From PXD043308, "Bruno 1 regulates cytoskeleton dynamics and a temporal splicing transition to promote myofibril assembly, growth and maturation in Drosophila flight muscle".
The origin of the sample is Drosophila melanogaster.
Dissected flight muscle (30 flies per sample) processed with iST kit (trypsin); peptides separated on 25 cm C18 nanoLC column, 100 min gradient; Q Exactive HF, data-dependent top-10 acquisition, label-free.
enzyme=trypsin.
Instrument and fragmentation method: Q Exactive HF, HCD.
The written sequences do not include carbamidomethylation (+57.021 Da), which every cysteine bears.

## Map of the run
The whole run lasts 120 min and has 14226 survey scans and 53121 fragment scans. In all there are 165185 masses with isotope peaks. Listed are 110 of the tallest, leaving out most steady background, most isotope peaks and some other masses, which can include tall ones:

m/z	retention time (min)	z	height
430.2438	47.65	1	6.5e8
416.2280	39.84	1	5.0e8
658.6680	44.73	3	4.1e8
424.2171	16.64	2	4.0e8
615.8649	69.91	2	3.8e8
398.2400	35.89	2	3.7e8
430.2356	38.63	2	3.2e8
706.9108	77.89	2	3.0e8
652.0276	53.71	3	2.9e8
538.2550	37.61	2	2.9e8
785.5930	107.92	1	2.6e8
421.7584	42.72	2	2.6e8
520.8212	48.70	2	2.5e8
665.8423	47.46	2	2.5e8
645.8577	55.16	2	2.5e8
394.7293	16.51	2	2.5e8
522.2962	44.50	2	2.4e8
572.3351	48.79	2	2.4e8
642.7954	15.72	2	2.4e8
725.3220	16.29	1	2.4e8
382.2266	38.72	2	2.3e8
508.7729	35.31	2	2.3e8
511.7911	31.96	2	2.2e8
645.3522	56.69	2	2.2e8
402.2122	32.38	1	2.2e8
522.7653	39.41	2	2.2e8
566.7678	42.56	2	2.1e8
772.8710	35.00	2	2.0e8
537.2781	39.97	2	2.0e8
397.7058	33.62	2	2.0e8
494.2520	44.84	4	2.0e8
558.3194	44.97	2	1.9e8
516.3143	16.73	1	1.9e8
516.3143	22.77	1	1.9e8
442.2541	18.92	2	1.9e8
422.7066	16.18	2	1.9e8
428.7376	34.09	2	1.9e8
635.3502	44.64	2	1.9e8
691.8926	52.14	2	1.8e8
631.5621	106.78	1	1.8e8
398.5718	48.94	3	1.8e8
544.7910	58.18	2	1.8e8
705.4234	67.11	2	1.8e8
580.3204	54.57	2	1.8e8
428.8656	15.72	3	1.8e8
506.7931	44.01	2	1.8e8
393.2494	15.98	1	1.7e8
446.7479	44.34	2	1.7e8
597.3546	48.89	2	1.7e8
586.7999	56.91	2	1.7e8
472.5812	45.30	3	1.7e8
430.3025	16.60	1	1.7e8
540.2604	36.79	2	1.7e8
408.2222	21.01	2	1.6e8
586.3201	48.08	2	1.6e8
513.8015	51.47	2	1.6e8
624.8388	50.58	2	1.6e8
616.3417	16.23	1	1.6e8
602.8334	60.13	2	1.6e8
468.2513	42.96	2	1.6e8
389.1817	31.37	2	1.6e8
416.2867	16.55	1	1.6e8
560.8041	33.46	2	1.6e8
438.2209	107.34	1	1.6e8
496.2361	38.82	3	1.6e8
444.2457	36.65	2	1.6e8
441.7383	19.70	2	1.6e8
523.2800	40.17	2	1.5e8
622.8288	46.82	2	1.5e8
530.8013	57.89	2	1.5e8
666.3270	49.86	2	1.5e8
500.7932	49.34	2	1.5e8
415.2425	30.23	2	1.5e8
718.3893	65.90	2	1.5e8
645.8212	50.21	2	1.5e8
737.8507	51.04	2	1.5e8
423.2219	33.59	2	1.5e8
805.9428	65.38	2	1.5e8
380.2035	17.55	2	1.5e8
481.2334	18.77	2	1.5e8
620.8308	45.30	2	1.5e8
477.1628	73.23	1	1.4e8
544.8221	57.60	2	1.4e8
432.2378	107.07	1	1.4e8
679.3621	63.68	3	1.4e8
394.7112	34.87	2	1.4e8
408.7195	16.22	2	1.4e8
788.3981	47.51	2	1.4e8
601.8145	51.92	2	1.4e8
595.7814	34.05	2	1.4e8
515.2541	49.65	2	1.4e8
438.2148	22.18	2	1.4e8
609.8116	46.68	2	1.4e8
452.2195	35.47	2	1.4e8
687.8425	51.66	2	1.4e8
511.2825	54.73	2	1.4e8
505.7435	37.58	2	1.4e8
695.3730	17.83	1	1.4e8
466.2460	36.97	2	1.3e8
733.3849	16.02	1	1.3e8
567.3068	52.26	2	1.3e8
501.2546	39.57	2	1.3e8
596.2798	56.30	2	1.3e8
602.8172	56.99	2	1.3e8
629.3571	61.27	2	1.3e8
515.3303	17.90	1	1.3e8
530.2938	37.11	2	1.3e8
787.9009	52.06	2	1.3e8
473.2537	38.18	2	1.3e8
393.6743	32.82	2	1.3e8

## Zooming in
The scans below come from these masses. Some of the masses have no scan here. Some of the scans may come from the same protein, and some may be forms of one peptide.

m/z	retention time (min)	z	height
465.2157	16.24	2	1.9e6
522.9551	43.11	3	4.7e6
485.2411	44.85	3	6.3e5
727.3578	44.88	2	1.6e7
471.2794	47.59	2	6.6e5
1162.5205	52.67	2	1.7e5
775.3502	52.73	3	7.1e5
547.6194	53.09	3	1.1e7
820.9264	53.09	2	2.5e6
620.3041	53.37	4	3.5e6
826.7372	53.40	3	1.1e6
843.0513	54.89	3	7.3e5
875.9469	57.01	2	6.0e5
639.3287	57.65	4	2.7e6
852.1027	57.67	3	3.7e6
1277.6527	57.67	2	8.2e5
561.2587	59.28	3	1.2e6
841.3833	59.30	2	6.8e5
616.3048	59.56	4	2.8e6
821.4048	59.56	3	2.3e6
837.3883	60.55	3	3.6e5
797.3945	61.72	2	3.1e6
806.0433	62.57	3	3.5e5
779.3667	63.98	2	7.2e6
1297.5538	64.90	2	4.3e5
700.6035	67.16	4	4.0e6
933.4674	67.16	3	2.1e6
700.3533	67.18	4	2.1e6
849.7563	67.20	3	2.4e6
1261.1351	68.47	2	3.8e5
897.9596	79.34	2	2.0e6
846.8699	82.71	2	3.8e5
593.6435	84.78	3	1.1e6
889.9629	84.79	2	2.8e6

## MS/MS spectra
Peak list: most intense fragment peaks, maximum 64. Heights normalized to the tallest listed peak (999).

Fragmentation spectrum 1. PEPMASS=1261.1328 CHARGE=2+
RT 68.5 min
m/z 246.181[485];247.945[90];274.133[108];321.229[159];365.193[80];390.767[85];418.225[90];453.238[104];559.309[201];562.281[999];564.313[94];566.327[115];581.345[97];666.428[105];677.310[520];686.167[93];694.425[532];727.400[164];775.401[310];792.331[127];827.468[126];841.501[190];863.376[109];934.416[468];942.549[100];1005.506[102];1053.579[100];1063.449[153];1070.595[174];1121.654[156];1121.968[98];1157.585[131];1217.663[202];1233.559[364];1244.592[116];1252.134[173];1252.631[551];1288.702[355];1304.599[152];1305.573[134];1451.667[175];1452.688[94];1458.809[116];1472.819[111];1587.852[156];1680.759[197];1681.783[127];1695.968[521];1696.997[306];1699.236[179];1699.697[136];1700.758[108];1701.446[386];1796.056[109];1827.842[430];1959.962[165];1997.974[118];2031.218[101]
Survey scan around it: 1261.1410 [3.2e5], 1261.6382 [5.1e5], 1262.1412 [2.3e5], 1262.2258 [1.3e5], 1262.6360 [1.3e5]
Identified fragments:
246.181 y2 +VK
418.225 y4 +GD
562.281 y6 +GS
677.310 y7 +D
792.331 y8 +D
863.376 y9 +A
934.416 y10 +A
1063.449 y11 +E
1233.559 y13 +GL
1304.599 y14 +A
1451.667 y15 +F
1680.759 y17 +TQ
1827.842 y18 +F
581.345 b5
694.425 b6 +I
841.501 b7 +F
942.549 b8 +T
1070.595 b9 +Q
1217.663 b10 +F
1288.702 b11 +A
1458.809 b13 +GL
1587.852 b14 +E
1959.962 b18
321.229 b3-H2O
564.313 b5-NH3
1053.579 b9-NH3
666.428 a6
1252.134 parent-H2O^2
1252.631 parent-NH3^2
566.327 int PLNQI
Proposed sequence: KPLNQIFTQFAGLEAADDGSGDVK (firm)
Protein: 2-oxoglutarate dehydrogenase, mitochondrial (Ogdh1, A8JNU6)

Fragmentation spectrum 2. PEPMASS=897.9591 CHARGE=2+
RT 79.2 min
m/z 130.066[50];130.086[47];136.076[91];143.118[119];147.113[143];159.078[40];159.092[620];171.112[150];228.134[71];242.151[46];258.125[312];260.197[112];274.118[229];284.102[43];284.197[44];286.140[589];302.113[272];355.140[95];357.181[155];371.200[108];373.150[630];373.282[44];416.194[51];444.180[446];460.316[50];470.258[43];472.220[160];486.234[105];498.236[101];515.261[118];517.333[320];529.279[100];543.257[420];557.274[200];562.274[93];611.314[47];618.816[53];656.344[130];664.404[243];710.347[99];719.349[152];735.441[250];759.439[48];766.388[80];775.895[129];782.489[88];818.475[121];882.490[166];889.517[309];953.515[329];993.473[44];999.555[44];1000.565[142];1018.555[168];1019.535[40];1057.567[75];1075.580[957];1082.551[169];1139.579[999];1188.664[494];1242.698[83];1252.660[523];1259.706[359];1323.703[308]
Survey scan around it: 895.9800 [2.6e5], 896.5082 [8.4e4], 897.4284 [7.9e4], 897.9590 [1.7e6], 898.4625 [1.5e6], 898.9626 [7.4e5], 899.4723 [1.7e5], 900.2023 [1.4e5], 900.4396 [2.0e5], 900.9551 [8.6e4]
Identified fragments:
147.113 y1 +K
260.197 y2 +L
373.282 y3 +L
460.316 y4 +S
517.333 y5 +G
664.404 y6 +F
735.441 y7 +A
953.515 y9 +AM(+15.99)
1082.551 y10 +E
1139.579 y11 +G
1252.660 y12 +L
1323.703 y13 +A
171.112 b2 +VA
286.140 b3 +D
472.220 b4 +W
543.257 b5 +A
656.344 b6 +L
130.086 y1-NH3
818.475 y8-CH4SO
889.517 y9-CH4SO
1018.555 y10-CH4SO
1075.580 y11-CH4SO
1188.664 y12-CH4SO
1259.706 y13-CH4SO
143.118 a2
515.261 a5
242.151 int ALG
258.125 int WA
274.118 int DW-CO
302.113 int DW
373.150 int ADW
486.234 int DWAL
159.092 imm W
Proposed sequence: VADWALGEAM(+15.99)AFGSLLK (firm)
Protein: 2-oxoglutarate dehydrogenase, mitochondrial (Ogdh1, A8JNU6)

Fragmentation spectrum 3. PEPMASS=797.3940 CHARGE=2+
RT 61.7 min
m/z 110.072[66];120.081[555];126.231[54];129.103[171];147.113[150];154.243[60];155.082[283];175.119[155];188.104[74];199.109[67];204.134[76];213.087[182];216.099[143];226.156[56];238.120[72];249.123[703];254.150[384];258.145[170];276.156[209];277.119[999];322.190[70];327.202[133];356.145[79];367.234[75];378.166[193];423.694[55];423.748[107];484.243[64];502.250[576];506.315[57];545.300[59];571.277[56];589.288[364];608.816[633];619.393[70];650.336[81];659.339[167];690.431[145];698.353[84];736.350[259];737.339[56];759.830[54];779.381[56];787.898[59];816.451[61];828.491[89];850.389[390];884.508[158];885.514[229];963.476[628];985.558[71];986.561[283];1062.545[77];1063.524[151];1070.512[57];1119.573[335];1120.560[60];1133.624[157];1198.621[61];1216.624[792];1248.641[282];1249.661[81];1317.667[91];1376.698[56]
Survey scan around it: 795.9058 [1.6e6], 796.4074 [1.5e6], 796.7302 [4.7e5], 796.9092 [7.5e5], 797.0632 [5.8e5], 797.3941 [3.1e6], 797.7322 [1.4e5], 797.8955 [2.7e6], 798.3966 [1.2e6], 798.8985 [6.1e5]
Identified fragments:
147.113 y1 +K
276.156 y2 +E
502.250 y4 +PE
589.288 y5 +S
736.350 y6 +F
850.389 y7 +N
963.476 y8 +L
1062.545 y9 +V
1119.573 y10 +G
1216.624 y11 +P
608.816 y11^2
1317.667 y12 +T
659.339 y12^2
277.119 b2 +FE
378.166 b3 +T
129.103 y1-H2O
258.145 y2-H2O
484.243 y4-H2O
571.277 y5-H2O
1198.621 y11-H2O
650.336 y12-H2O^2
249.123 a2
155.082 int PG
199.109 int TP
254.150 int PGV
327.202 int VLN
356.145 int PEE
367.234 int PGVL
120.081 imm F
Proposed sequence: FETPGVLNFSPEEK (firm)
Protein: 2-oxoglutarate dehydrogenase, mitochondrial (Ogdh1, A8JNU6)

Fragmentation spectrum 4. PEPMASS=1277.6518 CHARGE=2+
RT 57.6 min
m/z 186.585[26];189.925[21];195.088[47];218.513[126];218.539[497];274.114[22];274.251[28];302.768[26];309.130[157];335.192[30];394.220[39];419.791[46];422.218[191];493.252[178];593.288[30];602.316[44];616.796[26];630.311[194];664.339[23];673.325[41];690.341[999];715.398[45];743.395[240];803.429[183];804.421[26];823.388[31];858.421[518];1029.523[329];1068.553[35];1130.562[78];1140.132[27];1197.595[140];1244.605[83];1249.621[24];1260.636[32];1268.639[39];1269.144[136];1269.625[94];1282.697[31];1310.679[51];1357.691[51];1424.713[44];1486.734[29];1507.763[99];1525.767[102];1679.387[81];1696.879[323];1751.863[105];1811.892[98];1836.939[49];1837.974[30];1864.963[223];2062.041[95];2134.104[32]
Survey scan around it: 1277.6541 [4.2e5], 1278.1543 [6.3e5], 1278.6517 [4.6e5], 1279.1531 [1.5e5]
Identified fragments:
335.192 y3 +STK
593.288 y6 +GNS
690.341 y7 +P
803.429 y8 +L
1029.523 y10 +PE
1130.562 y11 +T
1244.605 y12 +N
1357.691 y13 +I
1486.734 y14 +E
1696.879 y16 +PL
1811.892 y17 +D
2062.041 y19 +HL
195.088 b2 +GH
309.130 b3 +N
422.218 b4 +I
493.252 b5 +A
630.311 b6 +H
743.395 b7 +L
858.421 b8 +D
1068.553 b10 +PL
1197.595 b11 +E
1310.679 b12 +I
1424.713 b13 +N
1525.767 b14 +T
1751.863 b16 +PE
1864.963 b17 +L
673.325 y7-NH3
1507.763 b14-H2O
394.220 a4
602.316 a6
715.398 a7
1268.639 parent-H2O^2
1269.144 parent-NH3^2
Proposed sequence: GHNIAHLDPLEINTPELPGNSSTK (firm)
Protein: 2-oxoglutarate dehydrogenase, mitochondrial (Ogdh1, A8JNU6)

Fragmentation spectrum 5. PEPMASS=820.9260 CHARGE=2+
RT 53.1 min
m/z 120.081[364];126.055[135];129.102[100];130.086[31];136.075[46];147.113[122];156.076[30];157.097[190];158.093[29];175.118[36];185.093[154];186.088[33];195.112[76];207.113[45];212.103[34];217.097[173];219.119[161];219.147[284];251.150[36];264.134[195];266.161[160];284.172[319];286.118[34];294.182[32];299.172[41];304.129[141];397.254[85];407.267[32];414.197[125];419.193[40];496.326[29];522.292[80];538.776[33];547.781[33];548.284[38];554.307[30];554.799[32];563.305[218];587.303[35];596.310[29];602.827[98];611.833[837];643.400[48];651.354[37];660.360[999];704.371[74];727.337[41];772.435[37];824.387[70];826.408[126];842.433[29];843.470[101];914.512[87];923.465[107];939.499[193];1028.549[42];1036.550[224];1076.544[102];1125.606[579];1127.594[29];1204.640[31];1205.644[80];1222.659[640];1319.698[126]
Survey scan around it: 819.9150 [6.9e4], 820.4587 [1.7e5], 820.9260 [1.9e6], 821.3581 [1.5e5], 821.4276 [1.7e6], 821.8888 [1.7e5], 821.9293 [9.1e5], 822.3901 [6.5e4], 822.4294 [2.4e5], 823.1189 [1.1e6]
Identified fragments:
147.113 y1 +K
284.172 y2 +H
397.254 y3 +I
496.326 y4 +V
643.400 y5 +F
772.435 y6 +E
843.470 y7 +A
914.512 y8 +A
1028.549 y9 +N
1125.606 y10 +P
563.305 y10^2
1222.659 y11 +P
611.833 y11^2
1319.698 y12 +P
660.360 y12^2
419.193 b4
727.337 b7 +PPN
129.102 y1-H2O
130.086 y1-NH3
266.161 y2-H2O
554.307 y10-H2O^2
554.799 y10-NH3^2
1204.640 y11-H2O
1205.644 y11-NH3
602.827 y11-H2O^2
651.354 y12-H2O^2
217.097 b2-H2O
304.129 b3-H2O
207.113 a2
157.097 int SP-CO
158.093 int NA-CO
185.093 int SP
186.088 int NA
195.112 int PP
212.103 int PN
251.150 int IH
548.284 int PPPNAA
120.081 imm F
Proposed sequence: FSSPPPNAAEFVIHK (firm)
Protein: 2-oxoglutarate dehydrogenase, mitochondrial (Ogdh1, A8JNU6)

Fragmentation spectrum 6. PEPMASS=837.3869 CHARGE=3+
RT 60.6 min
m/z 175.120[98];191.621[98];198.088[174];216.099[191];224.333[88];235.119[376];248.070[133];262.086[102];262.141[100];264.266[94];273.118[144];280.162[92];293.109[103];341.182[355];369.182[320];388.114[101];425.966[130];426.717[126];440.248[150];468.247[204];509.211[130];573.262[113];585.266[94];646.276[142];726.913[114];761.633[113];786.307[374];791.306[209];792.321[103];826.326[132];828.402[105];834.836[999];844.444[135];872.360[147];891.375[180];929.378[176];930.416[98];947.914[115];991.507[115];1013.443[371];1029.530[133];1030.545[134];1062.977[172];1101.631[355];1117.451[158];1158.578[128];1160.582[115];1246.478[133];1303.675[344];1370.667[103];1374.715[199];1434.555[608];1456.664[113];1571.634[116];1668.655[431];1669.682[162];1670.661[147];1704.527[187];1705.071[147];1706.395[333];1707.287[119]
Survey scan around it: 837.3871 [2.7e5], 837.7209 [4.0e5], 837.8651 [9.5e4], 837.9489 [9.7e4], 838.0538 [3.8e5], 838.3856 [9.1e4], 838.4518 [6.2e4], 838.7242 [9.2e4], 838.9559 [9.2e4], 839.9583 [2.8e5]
Identified fragments:
175.120 y1 +R
509.211 y4 +SSC
646.276 y5 +H
872.360 y7 +PE
929.378 y8 +G
1117.451 y10 +GM
1246.478 y11 +E
1434.555 y13 +GM
1571.634 y14 +H
786.307 y14^2
1668.655 y15 +P
834.836 y15^2
891.375 y16^2 +L
947.914 y17^2 +L
1013.443 y18^2 +M
1062.977 y19^2 +V
216.099 b2 +QS
273.118 b3 +G
826.326 y15-NH3^2
198.088 b2-H2O
369.182 b4-NH3
468.247 b5-NH3
235.119 int PH
248.070 int SC
Proposed sequence: QSGLVMLLPHGMEGMGPEHSSCR (firm)
Protein: 2-oxoglutarate dehydrogenase, mitochondrial (Ogdh1, A8JNU6)

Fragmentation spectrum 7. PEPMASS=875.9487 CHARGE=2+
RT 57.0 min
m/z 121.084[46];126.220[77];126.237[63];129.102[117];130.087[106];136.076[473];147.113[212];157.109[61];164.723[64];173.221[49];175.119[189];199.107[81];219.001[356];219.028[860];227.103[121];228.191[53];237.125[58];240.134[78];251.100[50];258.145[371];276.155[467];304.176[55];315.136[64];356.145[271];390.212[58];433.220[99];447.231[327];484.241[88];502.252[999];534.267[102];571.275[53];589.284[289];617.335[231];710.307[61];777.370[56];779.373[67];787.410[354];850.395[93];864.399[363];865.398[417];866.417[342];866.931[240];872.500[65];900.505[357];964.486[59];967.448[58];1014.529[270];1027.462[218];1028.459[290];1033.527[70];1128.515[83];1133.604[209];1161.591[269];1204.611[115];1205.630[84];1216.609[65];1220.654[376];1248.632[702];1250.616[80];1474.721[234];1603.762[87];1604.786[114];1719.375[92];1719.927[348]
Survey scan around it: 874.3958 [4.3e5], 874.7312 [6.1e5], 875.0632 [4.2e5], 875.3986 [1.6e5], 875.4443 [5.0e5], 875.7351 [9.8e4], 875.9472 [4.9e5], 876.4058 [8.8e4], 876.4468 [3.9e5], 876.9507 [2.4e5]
Identified fragments:
147.113 y1 +K
276.155 y2 +E
502.252 y4 +PE
589.284 y5 +S
850.395 y7 +NF
1216.609 y11
304.176 b2 +RF
433.220 b3 +E
534.267 b4 +T
787.410 b7 +PGV
900.505 b8 +L
1014.529 b9 +N
1161.591 b10 +F
1248.632 b11 +S
1474.721 b13 +PE
1603.762 b14 +E
129.102 y1-H2O
130.087 y1-NH3
258.145 y2-H2O
484.241 y4-H2O
571.275 y5-H2O
872.500 a8
1133.604 a10
866.931 parent-NH3^2
199.107 int TP
227.103 int PE
356.145 int PEE
Proposed sequence: RFETPGVLNFSPEEK as its M+1 isotope (firm)
Protein: 2-oxoglutarate dehydrogenase, mitochondrial (Ogdh1, A8JNU6)

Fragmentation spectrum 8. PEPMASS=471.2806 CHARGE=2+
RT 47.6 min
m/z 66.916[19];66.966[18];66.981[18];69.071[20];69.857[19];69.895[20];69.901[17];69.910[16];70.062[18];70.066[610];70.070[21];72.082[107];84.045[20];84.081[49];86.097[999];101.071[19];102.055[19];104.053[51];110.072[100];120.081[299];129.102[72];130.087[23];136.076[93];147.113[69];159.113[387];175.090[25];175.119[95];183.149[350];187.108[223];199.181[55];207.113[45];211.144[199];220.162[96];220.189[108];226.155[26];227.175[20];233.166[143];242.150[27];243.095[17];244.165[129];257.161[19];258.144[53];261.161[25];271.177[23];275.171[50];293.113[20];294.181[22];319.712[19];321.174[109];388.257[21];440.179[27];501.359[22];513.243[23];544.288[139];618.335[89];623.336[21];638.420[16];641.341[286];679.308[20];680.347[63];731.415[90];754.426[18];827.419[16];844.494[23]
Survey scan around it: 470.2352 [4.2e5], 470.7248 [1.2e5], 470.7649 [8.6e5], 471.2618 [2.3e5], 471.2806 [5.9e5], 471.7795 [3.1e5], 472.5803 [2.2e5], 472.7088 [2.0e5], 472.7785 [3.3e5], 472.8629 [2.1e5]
Identified fragments:
147.113 y1 +K
244.165 y2 +P
618.335 y5 +LCT
731.415 y6 +I
844.494 y7 +L
211.144 b2 +PL
129.102 y1-H2O
130.087 y1-NH3
226.155 y2-H2O
183.149 a2
199.181 int LI-CO
227.175 int LI
70.066 imm P
84.081 imm K-NH3
86.097 imm L/I
Proposed sequence: PLILCTPK (fair)
Protein: 2-oxoglutarate dehydrogenase, mitochondrial (Ogdh1, A8JNU6), if the peptide is right

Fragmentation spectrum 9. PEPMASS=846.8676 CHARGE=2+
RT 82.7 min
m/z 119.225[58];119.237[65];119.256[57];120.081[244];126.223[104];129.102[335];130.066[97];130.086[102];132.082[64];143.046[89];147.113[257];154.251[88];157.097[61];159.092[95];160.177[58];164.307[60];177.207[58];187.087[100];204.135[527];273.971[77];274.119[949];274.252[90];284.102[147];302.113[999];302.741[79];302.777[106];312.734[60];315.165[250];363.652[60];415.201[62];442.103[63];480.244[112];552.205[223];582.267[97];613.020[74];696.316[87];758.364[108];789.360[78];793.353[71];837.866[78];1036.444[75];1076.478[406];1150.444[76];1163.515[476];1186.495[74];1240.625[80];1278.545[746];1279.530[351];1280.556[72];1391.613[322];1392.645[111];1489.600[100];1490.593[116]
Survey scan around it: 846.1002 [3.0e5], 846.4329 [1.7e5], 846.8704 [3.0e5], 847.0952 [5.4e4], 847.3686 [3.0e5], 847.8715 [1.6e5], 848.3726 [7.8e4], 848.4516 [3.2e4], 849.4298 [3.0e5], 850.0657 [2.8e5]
Identified fragments:
147.113 y1 +K
204.135 y2 +G
793.353 y7
1076.478 y9 +PW
1163.515 y10 +S
582.267 y10^2
1278.545 y11 +D
1391.613 y12 +L
696.316 y12^2
789.360 y13^2 +W
302.113 b2 +DW
415.201 b3 +L
1489.600 b12
129.102 y1-H2O
130.086 y1-NH3
284.102 b2-H2O
274.119 a2
837.866 parent-H2O^2
120.081 imm F
159.092 imm W
1490.593 b12 isotope
Proposed sequence: DWLDSPWSGFFEGK with a sodium ion in place of a proton (+21.982 Da); the site is not settled (good)
Protein: 2-oxoglutarate dehydrogenase, mitochondrial (Ogdh1, A8JNU6)

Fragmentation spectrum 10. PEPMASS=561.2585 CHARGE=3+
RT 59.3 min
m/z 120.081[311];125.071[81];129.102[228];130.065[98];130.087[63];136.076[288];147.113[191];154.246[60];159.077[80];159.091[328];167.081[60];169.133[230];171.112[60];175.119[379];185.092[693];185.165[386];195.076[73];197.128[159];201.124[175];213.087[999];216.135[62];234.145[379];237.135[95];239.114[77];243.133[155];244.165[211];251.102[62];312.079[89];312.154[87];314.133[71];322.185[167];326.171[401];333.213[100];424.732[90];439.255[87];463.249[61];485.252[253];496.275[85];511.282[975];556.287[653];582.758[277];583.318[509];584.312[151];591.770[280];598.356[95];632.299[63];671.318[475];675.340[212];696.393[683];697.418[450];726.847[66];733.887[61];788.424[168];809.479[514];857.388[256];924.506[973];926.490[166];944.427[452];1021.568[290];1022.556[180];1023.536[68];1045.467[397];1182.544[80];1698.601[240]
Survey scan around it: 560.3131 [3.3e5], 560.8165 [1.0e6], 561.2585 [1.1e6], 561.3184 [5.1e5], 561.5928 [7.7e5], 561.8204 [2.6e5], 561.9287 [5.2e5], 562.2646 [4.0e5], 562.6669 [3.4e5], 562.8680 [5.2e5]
Identified fragments:
175.119 y1 +R
322.185 y2 +F
485.252 y3 +Y
243.133 y3^2
556.287 y4 +A
671.318 y5 +D
857.388 y6 +W
944.427 y7 +S
1045.467 y8 +T
1182.544 y9 +H
591.770 y9^2
213.087 b2 +DP
314.133 b3 +T
582.758 y9-H2O^2
632.299 y10-H2O^2
195.076 b2-H2O
185.092 a2
237.135 int VH
239.114 int HT
120.081 imm F
136.076 imm Y
159.091 imm W
Proposed sequence: DPTSVHTSWDAYFR (firm)
Protein: 2-oxoglutarate dehydrogenase, mitochondrial (Ogdh1, A8JNU6)

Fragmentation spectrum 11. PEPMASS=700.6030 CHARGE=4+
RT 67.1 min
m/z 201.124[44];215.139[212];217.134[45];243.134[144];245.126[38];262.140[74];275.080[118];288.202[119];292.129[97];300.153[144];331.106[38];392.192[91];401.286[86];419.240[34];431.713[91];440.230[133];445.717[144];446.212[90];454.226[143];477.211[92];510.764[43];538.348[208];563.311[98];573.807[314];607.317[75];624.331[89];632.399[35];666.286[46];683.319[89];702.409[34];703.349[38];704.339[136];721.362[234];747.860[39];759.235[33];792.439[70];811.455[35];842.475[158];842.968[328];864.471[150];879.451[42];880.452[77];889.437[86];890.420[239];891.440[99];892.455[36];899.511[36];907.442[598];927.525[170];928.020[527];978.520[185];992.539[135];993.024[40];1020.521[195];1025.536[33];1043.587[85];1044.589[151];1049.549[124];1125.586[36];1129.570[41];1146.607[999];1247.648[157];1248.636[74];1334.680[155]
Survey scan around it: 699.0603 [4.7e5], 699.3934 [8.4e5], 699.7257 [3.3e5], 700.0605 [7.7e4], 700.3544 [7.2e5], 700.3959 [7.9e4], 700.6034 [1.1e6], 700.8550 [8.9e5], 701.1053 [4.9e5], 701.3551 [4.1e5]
Identified fragments:
288.202 y2 +LR
401.286 y3 +I
538.348 y4 +H
864.471 y6 +YY
978.520 y7 +N
1049.549 y8 +A
1146.607 y9 +P
573.807 y9^2
1247.648 y10 +T
624.331 y10^2
1334.680 y11 +S
747.860 y12^2 +C
607.317 b5
721.362 b6 +N
907.442 b7 +W
454.226 b7^2
1020.521 b8 +I
510.764 b8^2
1129.570 y9-NH3
477.211 b4-NH3
703.349 b6-H2O
704.339 b6-NH3
889.437 b7-H2O
890.420 b7-NH3
445.717 b7-NH3^2
879.451 a7
275.080 int NC
880.452 a7 isotope
Proposed sequence: QLHDINWIVANCSTPANYYHILR as its M+1 isotope (firm)
Protein: 2-oxoglutarate dehydrogenase, mitochondrial (Ogdh1, A8JNU6)

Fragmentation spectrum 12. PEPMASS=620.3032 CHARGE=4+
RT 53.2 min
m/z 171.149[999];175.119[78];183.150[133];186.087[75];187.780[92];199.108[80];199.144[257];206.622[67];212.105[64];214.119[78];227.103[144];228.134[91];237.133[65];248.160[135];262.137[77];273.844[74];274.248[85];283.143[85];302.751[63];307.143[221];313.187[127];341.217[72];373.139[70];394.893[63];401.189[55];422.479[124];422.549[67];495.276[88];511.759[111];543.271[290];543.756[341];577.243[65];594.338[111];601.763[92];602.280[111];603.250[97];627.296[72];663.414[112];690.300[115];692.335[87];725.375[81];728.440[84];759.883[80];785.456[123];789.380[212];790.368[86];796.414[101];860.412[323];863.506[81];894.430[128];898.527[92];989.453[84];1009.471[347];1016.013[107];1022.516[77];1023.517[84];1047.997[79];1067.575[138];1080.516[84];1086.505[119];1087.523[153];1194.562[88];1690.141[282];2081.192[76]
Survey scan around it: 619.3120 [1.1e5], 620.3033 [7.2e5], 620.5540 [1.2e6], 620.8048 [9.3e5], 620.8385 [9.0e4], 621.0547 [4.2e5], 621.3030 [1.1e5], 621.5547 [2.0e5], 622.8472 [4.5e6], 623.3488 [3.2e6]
Identified fragments:
307.143 y2 +CK
543.271 y4 +HV
690.300 y5 +M(+15.99)
789.380 y6 +V
860.412 y7 +A
989.453 y8 +E
1086.505 y9 +P
543.756 y9^2
1047.997 y18^2
199.144 b2 +VV
313.187 b3 +N
725.375 y6-CH4SO
796.414 y7-CH4SO
511.759 y9-CH4SO^2
171.149 a2
594.338 int PIFHV
Proposed sequence: VVNAPIFHVNADDPEAVM(+15.99)HVCK (firm)
Protein: 2-oxoglutarate dehydrogenase, mitochondrial (Ogdh1, A8JNU6)

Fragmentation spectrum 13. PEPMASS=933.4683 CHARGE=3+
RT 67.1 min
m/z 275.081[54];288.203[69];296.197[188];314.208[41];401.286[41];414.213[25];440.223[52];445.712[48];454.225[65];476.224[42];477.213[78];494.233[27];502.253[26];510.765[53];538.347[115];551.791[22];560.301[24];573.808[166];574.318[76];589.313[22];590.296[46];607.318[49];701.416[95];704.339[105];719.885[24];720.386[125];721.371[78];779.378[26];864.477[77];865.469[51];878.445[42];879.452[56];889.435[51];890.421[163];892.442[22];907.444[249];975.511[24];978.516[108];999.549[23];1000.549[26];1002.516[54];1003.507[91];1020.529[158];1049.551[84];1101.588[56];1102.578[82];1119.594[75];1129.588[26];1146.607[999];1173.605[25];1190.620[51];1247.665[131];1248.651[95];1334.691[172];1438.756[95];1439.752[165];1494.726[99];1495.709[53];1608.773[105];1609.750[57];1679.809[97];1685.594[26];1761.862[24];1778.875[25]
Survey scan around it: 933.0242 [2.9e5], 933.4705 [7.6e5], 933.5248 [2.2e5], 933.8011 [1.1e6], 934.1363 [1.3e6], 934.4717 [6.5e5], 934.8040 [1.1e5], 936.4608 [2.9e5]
Identified fragments:
288.203 y2 +LR
401.286 y3 +I
538.347 y4 +H
701.416 y5 +Y
864.477 y6 +Y
978.516 y7 +N
1049.551 y8 +A
1146.607 y9 +P
573.808 y9^2
1247.665 y10 +T
1334.691 y11 +S
1494.726 y12 +C
1608.773 y13 +N
1679.809 y14 +A
1778.875 y15 +V
494.233 b4
607.318 b5 +I
721.371 b6 +N
907.444 b7 +W
454.225 b7^2
1020.529 b8 +I
510.765 b8^2
1119.594 b9 +V
560.301 b9^2
1190.620 b10 +A
1129.588 y9-NH3
1761.862 y15-NH3
476.224 b4-H2O
477.213 b4-NH3
589.313 b5-H2O
590.296 b5-NH3
704.339 b6-NH3
889.435 b7-H2O
890.421 b7-NH3
445.712 b7-NH3^2
1002.516 b8-H2O
1003.507 b8-NH3
502.253 b8-NH3^2
1101.588 b9-H2O
1102.578 b9-NH3
551.791 b9-NH3^2
1173.605 b10-NH3
879.452 a7
275.081 int NC
414.213 int INW
Proposed sequence: QLHDINWIVANCSTPANYYHILR (firm)
Protein: 2-oxoglutarate dehydrogenase, mitochondrial (Ogdh1, A8JNU6)

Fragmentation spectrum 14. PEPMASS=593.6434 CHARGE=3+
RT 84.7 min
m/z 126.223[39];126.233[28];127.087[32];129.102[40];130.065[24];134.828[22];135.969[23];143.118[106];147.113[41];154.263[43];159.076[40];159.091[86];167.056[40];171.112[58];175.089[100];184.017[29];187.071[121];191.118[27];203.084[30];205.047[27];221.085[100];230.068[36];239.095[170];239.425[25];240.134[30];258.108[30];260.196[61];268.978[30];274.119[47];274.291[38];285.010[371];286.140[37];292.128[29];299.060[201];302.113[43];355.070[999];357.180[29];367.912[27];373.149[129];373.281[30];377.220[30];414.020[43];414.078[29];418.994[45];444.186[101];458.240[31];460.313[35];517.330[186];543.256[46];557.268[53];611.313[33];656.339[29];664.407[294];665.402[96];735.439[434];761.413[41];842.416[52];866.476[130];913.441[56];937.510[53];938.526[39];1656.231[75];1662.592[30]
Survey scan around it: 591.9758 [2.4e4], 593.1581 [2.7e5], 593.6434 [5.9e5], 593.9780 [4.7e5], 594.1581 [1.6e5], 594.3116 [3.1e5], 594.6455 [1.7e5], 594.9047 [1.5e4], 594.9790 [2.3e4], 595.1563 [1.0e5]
Against scan 2, the neutral mass is about 16.00 Da lighter. The peaks in common include scan 2's b6, y1, y2, y3, y4, y5, y6 and y7. Shifted by that mass: that scan's y9 to 937.510.
Identified fragments:
147.113 y1 +K
260.196 y2 +L
373.281 y3 +L
460.313 y4 +S
517.330 y5 +G
664.407 y6 +F
735.439 y7 +A
866.476 y8 +M
937.510 y9 +A
171.112 b2 +VA
286.140 b3 +D
543.256 b5 +WA
656.339 b6 +L
913.441 b9 +GEA
129.102 y1-H2O
143.118 a2
258.108 int GEA
274.119 int FGS-H2O
292.128 int FGS
373.149 int ADW
444.186 int ADWA
159.091 imm W
Proposed sequence: VADWALGEAMAFGSLLK (firm)
Protein: 2-oxoglutarate dehydrogenase, mitochondrial (Ogdh1, A8JNU6)

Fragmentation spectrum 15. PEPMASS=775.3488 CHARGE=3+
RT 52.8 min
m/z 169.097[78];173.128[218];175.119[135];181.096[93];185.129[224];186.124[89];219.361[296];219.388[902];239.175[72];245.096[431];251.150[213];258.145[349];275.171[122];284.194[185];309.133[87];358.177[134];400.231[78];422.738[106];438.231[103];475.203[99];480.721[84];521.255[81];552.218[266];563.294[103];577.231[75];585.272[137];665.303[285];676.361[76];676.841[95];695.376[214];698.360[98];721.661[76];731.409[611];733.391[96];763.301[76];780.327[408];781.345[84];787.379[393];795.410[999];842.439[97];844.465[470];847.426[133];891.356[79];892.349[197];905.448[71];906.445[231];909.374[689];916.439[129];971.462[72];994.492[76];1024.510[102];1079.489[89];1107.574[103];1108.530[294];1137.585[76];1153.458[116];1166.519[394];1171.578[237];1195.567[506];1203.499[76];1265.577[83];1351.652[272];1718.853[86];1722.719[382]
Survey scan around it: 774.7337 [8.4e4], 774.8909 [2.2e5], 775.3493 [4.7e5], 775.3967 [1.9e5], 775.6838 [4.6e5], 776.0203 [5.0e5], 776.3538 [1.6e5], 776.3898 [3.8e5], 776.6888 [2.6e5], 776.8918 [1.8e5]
Identified fragments:
275.171 y2 +QK
438.231 y3 +Y
585.272 y4 +M(+15.99)
698.360 y5 +L
795.410 y6 +P
1024.510 y8 +TQ
1171.578 y9 +F
309.133 b3 +NGH
552.218 b5 +NE
665.303 b6 +I
780.327 b7 +D
909.374 b8 +E
1153.458 b10 +PM(+15.99)
577.231 b10^2
258.145 y2-NH3
731.409 y6-CH4SO
906.445 y7-NH3
763.301 b7-NH3
891.356 b8-H2O
892.349 b8-NH3
1722.719 b15-NH3
358.177 int PLM(+15.99)
Proposed sequence: NGHNEIDEPM(+15.99)FTQPLM(+15.99)YQK (firm)
Protein: 2-oxoglutarate dehydrogenase, mitochondrial (Ogdh1, A8JNU6)

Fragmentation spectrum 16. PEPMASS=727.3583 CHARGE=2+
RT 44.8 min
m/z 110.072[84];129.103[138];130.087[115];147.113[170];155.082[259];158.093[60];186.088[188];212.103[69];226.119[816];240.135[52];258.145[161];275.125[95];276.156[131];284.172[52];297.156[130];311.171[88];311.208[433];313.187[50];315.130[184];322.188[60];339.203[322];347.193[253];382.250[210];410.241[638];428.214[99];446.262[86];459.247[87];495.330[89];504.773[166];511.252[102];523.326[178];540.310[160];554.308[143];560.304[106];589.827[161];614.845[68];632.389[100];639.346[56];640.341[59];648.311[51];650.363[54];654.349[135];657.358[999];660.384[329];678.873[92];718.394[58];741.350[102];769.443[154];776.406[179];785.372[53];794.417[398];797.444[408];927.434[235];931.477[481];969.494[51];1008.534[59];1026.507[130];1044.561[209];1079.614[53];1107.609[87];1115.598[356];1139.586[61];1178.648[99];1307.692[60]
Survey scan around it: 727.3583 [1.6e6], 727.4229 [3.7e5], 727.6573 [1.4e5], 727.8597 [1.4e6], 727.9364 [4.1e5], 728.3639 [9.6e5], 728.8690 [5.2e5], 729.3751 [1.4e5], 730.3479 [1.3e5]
Identified fragments:
147.113 y1 +K
284.172 y2 +H
741.350 y6
927.434 y7 +W
1026.507 y8 +V
1139.586 y9 +L
186.088 b2 +NA
315.130 b3 +E
428.214 b4 +L
129.103 y1-H2O
130.087 y1-NH3
158.093 a2
110.072 imm H
Proposed sequence: NAELVWAQEEHK (good)
Protein: 2-oxoglutarate dehydrogenase, mitochondrial (Ogdh1, A8JNU6)

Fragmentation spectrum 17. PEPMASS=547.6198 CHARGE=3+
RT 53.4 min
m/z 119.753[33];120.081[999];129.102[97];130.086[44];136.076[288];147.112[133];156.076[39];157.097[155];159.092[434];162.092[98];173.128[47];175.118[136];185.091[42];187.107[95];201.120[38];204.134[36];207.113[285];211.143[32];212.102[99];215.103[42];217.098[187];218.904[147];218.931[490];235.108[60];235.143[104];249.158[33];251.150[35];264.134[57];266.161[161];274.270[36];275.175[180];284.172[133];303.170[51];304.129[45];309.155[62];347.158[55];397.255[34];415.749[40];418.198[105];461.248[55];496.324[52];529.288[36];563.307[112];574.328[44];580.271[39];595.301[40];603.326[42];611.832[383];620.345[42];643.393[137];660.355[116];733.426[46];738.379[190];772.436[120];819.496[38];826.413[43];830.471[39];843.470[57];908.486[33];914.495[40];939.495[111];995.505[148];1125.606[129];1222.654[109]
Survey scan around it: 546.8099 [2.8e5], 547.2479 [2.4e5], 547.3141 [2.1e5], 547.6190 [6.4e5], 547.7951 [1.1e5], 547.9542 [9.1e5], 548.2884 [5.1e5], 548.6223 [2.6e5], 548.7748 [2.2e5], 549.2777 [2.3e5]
Same neutral mass as scan 5, in a different charge state and at about the same time. Shared peaks include that scan's y5, y6, y7, y10, y10^2, y11, y11^2 and y12^2.
Identified fragments:
147.112 y1 +K
284.172 y2 +H
397.255 y3 +I
496.324 y4 +V
643.393 y5 +F
772.436 y6 +E
843.470 y7 +A
1125.606 y10 +PNA
563.307 y10^2
1222.654 y11 +P
611.832 y11^2
660.355 y12^2 +P
235.108 b2 +FS
129.102 y1-H2O
130.086 y1-NH3
266.161 y2-H2O
738.379 y14-H2O^2
217.098 b2-H2O
304.129 b3-H2O
207.113 a2
157.097 int SP-CO
185.091 int SP
212.102 int PN
251.150 int IH
309.155 int PPN
580.271 int PPNAAE
120.081 imm F
Proposed sequence: FSSPPPNAAEFVIHK (firm)
Protein: 2-oxoglutarate dehydrogenase, mitochondrial (Ogdh1, A8JNU6)

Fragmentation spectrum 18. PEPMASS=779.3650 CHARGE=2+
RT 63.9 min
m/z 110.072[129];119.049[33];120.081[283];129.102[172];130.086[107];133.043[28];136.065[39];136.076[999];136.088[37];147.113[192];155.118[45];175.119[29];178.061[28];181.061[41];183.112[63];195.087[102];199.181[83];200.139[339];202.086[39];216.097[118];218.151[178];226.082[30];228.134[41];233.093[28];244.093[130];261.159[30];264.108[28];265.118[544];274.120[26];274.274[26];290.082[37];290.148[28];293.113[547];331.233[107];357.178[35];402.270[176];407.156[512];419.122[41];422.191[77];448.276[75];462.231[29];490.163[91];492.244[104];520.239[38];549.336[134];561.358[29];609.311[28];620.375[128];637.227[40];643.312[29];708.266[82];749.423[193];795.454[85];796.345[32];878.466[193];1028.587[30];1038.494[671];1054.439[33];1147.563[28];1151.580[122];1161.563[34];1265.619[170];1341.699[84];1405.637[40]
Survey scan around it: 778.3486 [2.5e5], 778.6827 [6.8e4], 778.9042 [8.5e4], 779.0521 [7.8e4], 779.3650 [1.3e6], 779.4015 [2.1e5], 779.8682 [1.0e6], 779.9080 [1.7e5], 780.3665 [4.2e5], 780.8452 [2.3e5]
Identified fragments:
147.113 y1 +K
218.151 y2 +A
331.233 y3 +L
402.270 y4 +A
549.336 y5 +F
620.375 y6 +A
749.423 y7 +E
878.466 y8 +E
1038.494 y9 +C
1151.580 y10 +I
1265.619 y11 +N
293.113 b2 +YE
407.156 b3 +N
520.239 b4 +I
129.102 y1-H2O
130.086 y1-NH3
200.139 y2-H2O
265.118 a2
492.244 a4
216.097 int EN-CO
226.082 int EN-H2O
228.134 int NI
244.093 int EN
274.120 int IC
290.082 int CE
290.148 int AFA
357.178 int ENI
419.122 int CEE
490.163 int CEEA
120.081 imm F
133.043 imm C(cam)
136.076 imm Y
Proposed sequence: YENICEEAFALAK (firm)
Protein: 2-oxoglutarate dehydrogenase, mitochondrial (Ogdh1, A8JNU6)

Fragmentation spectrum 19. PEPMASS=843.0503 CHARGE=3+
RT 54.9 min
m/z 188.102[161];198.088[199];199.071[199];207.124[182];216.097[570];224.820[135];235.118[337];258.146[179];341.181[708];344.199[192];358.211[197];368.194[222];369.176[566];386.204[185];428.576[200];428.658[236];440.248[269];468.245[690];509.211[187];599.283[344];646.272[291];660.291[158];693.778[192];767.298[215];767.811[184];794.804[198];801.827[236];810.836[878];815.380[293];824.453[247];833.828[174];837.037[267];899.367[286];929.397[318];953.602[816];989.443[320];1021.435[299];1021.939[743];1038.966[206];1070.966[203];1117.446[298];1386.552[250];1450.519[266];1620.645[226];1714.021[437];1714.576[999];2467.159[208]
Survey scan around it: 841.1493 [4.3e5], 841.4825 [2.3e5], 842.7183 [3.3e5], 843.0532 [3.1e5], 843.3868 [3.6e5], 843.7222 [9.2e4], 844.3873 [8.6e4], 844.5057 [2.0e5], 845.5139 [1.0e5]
Identified fragments:
509.211 y4
646.272 y5 +H
929.397 y8 +GPE
1117.446 y10 +GM
899.367 y16^2
1021.435 y18^2 +ML
1070.966 y19^2 +V
216.097 b2 +QS
386.204 b4 +GL
1386.552 y13-CH4SO
833.828 y15-H2O^2
1038.966 y19-CH4SO^2
198.088 b2-H2O
199.071 b2-NH3
368.194 b4-H2O
369.176 b4-NH3
468.245 b5-NH3
599.283 b6-NH3
188.102 a2
837.037 parent-NH3^3
258.146 int SGL
344.199 int LVM
1021.939 y18^2 isotope
Proposed sequence: QSGLVMLLPHGM(+15.99)EGMGPEHSSCR as its M+1 isotope (good)
Protein: 2-oxoglutarate dehydrogenase, mitochondrial (Ogdh1, A8JNU6)

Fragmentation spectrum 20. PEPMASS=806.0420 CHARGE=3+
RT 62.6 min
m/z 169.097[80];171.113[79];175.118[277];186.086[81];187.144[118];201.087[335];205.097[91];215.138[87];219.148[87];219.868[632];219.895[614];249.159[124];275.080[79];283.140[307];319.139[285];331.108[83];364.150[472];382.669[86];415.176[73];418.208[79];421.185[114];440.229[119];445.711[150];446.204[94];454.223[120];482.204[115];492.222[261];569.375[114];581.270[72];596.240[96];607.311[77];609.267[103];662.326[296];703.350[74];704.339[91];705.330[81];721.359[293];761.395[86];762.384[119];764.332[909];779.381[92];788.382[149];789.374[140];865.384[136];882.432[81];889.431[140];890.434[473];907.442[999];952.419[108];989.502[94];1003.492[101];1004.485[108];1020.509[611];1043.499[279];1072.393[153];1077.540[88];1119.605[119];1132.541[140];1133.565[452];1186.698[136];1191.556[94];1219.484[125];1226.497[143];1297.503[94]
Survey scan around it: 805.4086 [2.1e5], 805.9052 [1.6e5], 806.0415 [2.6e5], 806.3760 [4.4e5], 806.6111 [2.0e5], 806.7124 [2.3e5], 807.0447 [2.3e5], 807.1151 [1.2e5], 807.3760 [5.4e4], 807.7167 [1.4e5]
Relative to scan 13, the neutral mass is about 382.28 Da lighter. Shared peaks include scan 13's b5, b6, b7, b7^2, b8 and b9. Moved by the same mass, divided by the ion's charge: scan 13's y5 to 319.139 (y2 here), y6 to 482.204 (y3 here), y7 to 596.240 (y4 here), y9 to 764.332 (y6 here), y9^2 to 382.669 (y6^2 here).
Identified fragments:
319.139 y2 +YH
482.204 y3 +Y
596.240 y4 +N
764.332 y6 +PA
382.669 y6^2
865.384 y7 +T
952.419 y8 +S
1226.497 y10 +NC
1297.503 y11 +A
607.311 b5
721.359 b6 +N
907.442 b7 +W
454.223 b7^2
1020.509 b8 +I
1119.605 b9 +V
703.350 b6-H2O
704.339 b6-NH3
889.431 b7-H2O
445.711 b7-NH3^2
1003.492 b8-NH3
283.140 int PAN
446.204 int PANY
609.267 int PANYY
Proposed sequence: QLHDINWIVANCSTPANYYH (firm)
Protein: 2-oxoglutarate dehydrogenase, mitochondrial (Ogdh1, A8JNU6)

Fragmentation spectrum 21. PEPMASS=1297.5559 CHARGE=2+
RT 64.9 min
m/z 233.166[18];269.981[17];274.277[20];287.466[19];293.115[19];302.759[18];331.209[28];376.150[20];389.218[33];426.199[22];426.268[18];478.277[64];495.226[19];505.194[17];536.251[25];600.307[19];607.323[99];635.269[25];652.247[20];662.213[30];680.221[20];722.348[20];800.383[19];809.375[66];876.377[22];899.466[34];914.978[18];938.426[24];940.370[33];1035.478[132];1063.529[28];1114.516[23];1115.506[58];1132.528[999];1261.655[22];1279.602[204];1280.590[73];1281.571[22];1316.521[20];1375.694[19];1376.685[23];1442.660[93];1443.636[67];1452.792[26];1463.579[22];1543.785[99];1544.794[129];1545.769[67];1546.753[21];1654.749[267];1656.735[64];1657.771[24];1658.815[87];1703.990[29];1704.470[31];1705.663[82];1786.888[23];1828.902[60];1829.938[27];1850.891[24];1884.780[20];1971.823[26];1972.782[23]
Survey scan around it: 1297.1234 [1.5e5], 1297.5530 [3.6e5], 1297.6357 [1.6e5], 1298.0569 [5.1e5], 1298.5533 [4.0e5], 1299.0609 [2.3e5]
Identified fragments:
331.209 y3 +GVR
478.277 y4 +F
607.323 y5 +E
722.348 y6 +D
809.375 y7 +S
938.426 y8 +E
1035.478 y9 +P
1132.528 y10 +P
1279.602 y11 +F
1442.660 y12 +Y
1654.749 y14 +PD
1884.780 y16 +DD
1971.823 y17 +S
389.218 b3 +FLQ
536.251 b4 +M(+15.99)
940.370 b8
1114.516 y10-H2O
1115.506 y10-NH3
876.377 y15-H2O^2
233.166 a2
376.150 int PDY
Proposed sequence: FLQM(+15.99)SSDDPDYFPPESDEFGVR (firm)
Protein: 2-oxoglutarate dehydrogenase, mitochondrial (Ogdh1, A8JNU6)

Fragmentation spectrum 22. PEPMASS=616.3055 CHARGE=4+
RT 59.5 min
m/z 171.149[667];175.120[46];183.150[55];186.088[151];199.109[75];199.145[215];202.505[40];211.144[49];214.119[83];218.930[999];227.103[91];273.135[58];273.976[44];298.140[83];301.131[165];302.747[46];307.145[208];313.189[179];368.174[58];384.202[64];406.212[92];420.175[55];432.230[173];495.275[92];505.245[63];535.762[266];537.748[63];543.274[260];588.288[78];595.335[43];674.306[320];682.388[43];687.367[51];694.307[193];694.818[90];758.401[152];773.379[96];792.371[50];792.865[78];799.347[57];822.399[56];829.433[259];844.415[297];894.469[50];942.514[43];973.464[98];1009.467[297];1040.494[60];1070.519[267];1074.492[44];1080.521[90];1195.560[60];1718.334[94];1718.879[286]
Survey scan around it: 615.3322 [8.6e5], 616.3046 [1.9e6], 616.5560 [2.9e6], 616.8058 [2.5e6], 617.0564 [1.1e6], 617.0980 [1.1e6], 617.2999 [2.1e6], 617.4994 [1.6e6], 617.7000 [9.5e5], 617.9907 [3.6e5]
Compared with scan 12, this peptide measures about 15.99 Da lighter. Shared peaks include that scan's b2, b3, y2 and y4. Shifted by that mass, divided by the ion's charge: scan 12's y6 to 773.379, y7 to 844.415, y8 to 973.464, y9 to 1070.519, y9^2 to 535.762.
Identified fragments:
307.145 y2 +CK
406.212 y3 +V
543.274 y4 +H
773.379 y6 +VM
844.415 y7 +A
973.464 y8 +E
1070.519 y9 +P
535.762 y9^2
792.865 y14^2
199.145 b2 +VV
313.189 b3 +N
171.149 a2
298.140 int PEA
368.174 int VMH
384.202 int FHV
495.275 int PIFH
Proposed sequence: VVNAPIFHVNADDPEAVMHVCK (firm)
Protein: 2-oxoglutarate dehydrogenase, mitochondrial (Ogdh1, A8JNU6)
Likely interfering peptide: HYHAAIEHDPTDITFYNNIAAVHFER/5 at m/z 617.10, with y1 175.120, b2 301.131, y4 588.288, y6 758.401, y7 829.433, y8 942.514

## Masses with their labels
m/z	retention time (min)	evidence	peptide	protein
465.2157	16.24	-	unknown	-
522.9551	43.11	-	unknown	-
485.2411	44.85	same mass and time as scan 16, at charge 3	NAELVWAQEEHK	Ogdh1
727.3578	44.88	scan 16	NAELVWAQEEHK	Ogdh1
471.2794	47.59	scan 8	PLILCTPK (uncertain)	Ogdh1, if the peptide is right
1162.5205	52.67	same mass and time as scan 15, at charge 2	NGHNEIDEPM(+15.99)FTQPLM(+15.99)YQK	Ogdh1
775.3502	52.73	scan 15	NGHNEIDEPM(+15.99)FTQPLM(+15.99)YQK	Ogdh1
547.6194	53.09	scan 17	FSSPPPNAAEFVIHK	Ogdh1
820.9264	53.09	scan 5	FSSPPPNAAEFVIHK	Ogdh1
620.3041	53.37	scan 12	VVNAPIFHVNADDPEAVM(+15.99)HVCK	Ogdh1
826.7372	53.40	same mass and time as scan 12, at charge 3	VVNAPIFHVNADDPEAVM(+15.99)HVCK	Ogdh1
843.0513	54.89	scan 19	QSGLVMLLPHGM(+15.99)EGMGPEHSSCR as its M+1 isotope	Ogdh1
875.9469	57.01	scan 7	RFETPGVLNFSPEEK as its M+1 isotope	Ogdh1
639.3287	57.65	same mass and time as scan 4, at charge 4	GHNIAHLDPLEINTPELPGNSSTK	Ogdh1
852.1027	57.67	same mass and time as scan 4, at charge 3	GHNIAHLDPLEINTPELPGNSSTK	Ogdh1
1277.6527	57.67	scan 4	GHNIAHLDPLEINTPELPGNSSTK	Ogdh1
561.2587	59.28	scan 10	DPTSVHTSWDAYFR	Ogdh1
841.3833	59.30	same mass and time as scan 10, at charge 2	DPTSVHTSWDAYFR	Ogdh1
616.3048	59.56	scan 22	VVNAPIFHVNADDPEAVMHVCK	Ogdh1
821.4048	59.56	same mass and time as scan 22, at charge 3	VVNAPIFHVNADDPEAVMHVCK	Ogdh1
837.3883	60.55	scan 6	QSGLVMLLPHGMEGMGPEHSSCR	Ogdh1
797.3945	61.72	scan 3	FETPGVLNFSPEEK	Ogdh1
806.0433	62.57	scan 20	QLHDINWIVANCSTPANYYH	Ogdh1
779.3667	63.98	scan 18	YENICEEAFALAK	Ogdh1
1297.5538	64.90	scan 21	FLQM(+15.99)SSDDPDYFPPESDEFGVR	Ogdh1
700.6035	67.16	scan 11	QLHDINWIVANCSTPANYYHILR as its M+1 isotope	Ogdh1
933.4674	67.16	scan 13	QLHDINWIVANCSTPANYYHILR	Ogdh1
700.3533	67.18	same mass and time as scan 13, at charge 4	QLHDINWIVANCSTPANYYHILR	Ogdh1
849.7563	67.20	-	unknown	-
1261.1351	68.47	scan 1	KPLNQIFTQFAGLEAADDGSGDVK	Ogdh1
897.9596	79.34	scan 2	VADWALGEAM(+15.99)AFGSLLK	Ogdh1
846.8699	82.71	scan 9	DWLDSPWSGFFEGK with a sodium ion in place of a proton (+21.982 Da); the site is not settled	Ogdh1
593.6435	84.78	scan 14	VADWALGEAMAFGSLLK	Ogdh1
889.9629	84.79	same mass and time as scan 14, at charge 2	VADWALGEAMAFGSLLK	Ogdh1

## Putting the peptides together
- Scans 1, 2, 3, 4, 5, 6, 7, 9, 10, 11, 12, 13, 14, 15, 16, 17, 18, 19, 20, 21 and 22: 16 peptides of 2-oxoglutarate dehydrogenase, mitochondrial (Ogdh1, A8JNU6). These scans cover residues 72-85, 141-164, 232-246, 319-342, 461-482, 505-523, 556-568, 577-590, 612-626, 643-659, 765-787, 791-835 and 942-953 of its 1105 residues. Scan 8 may belong here too.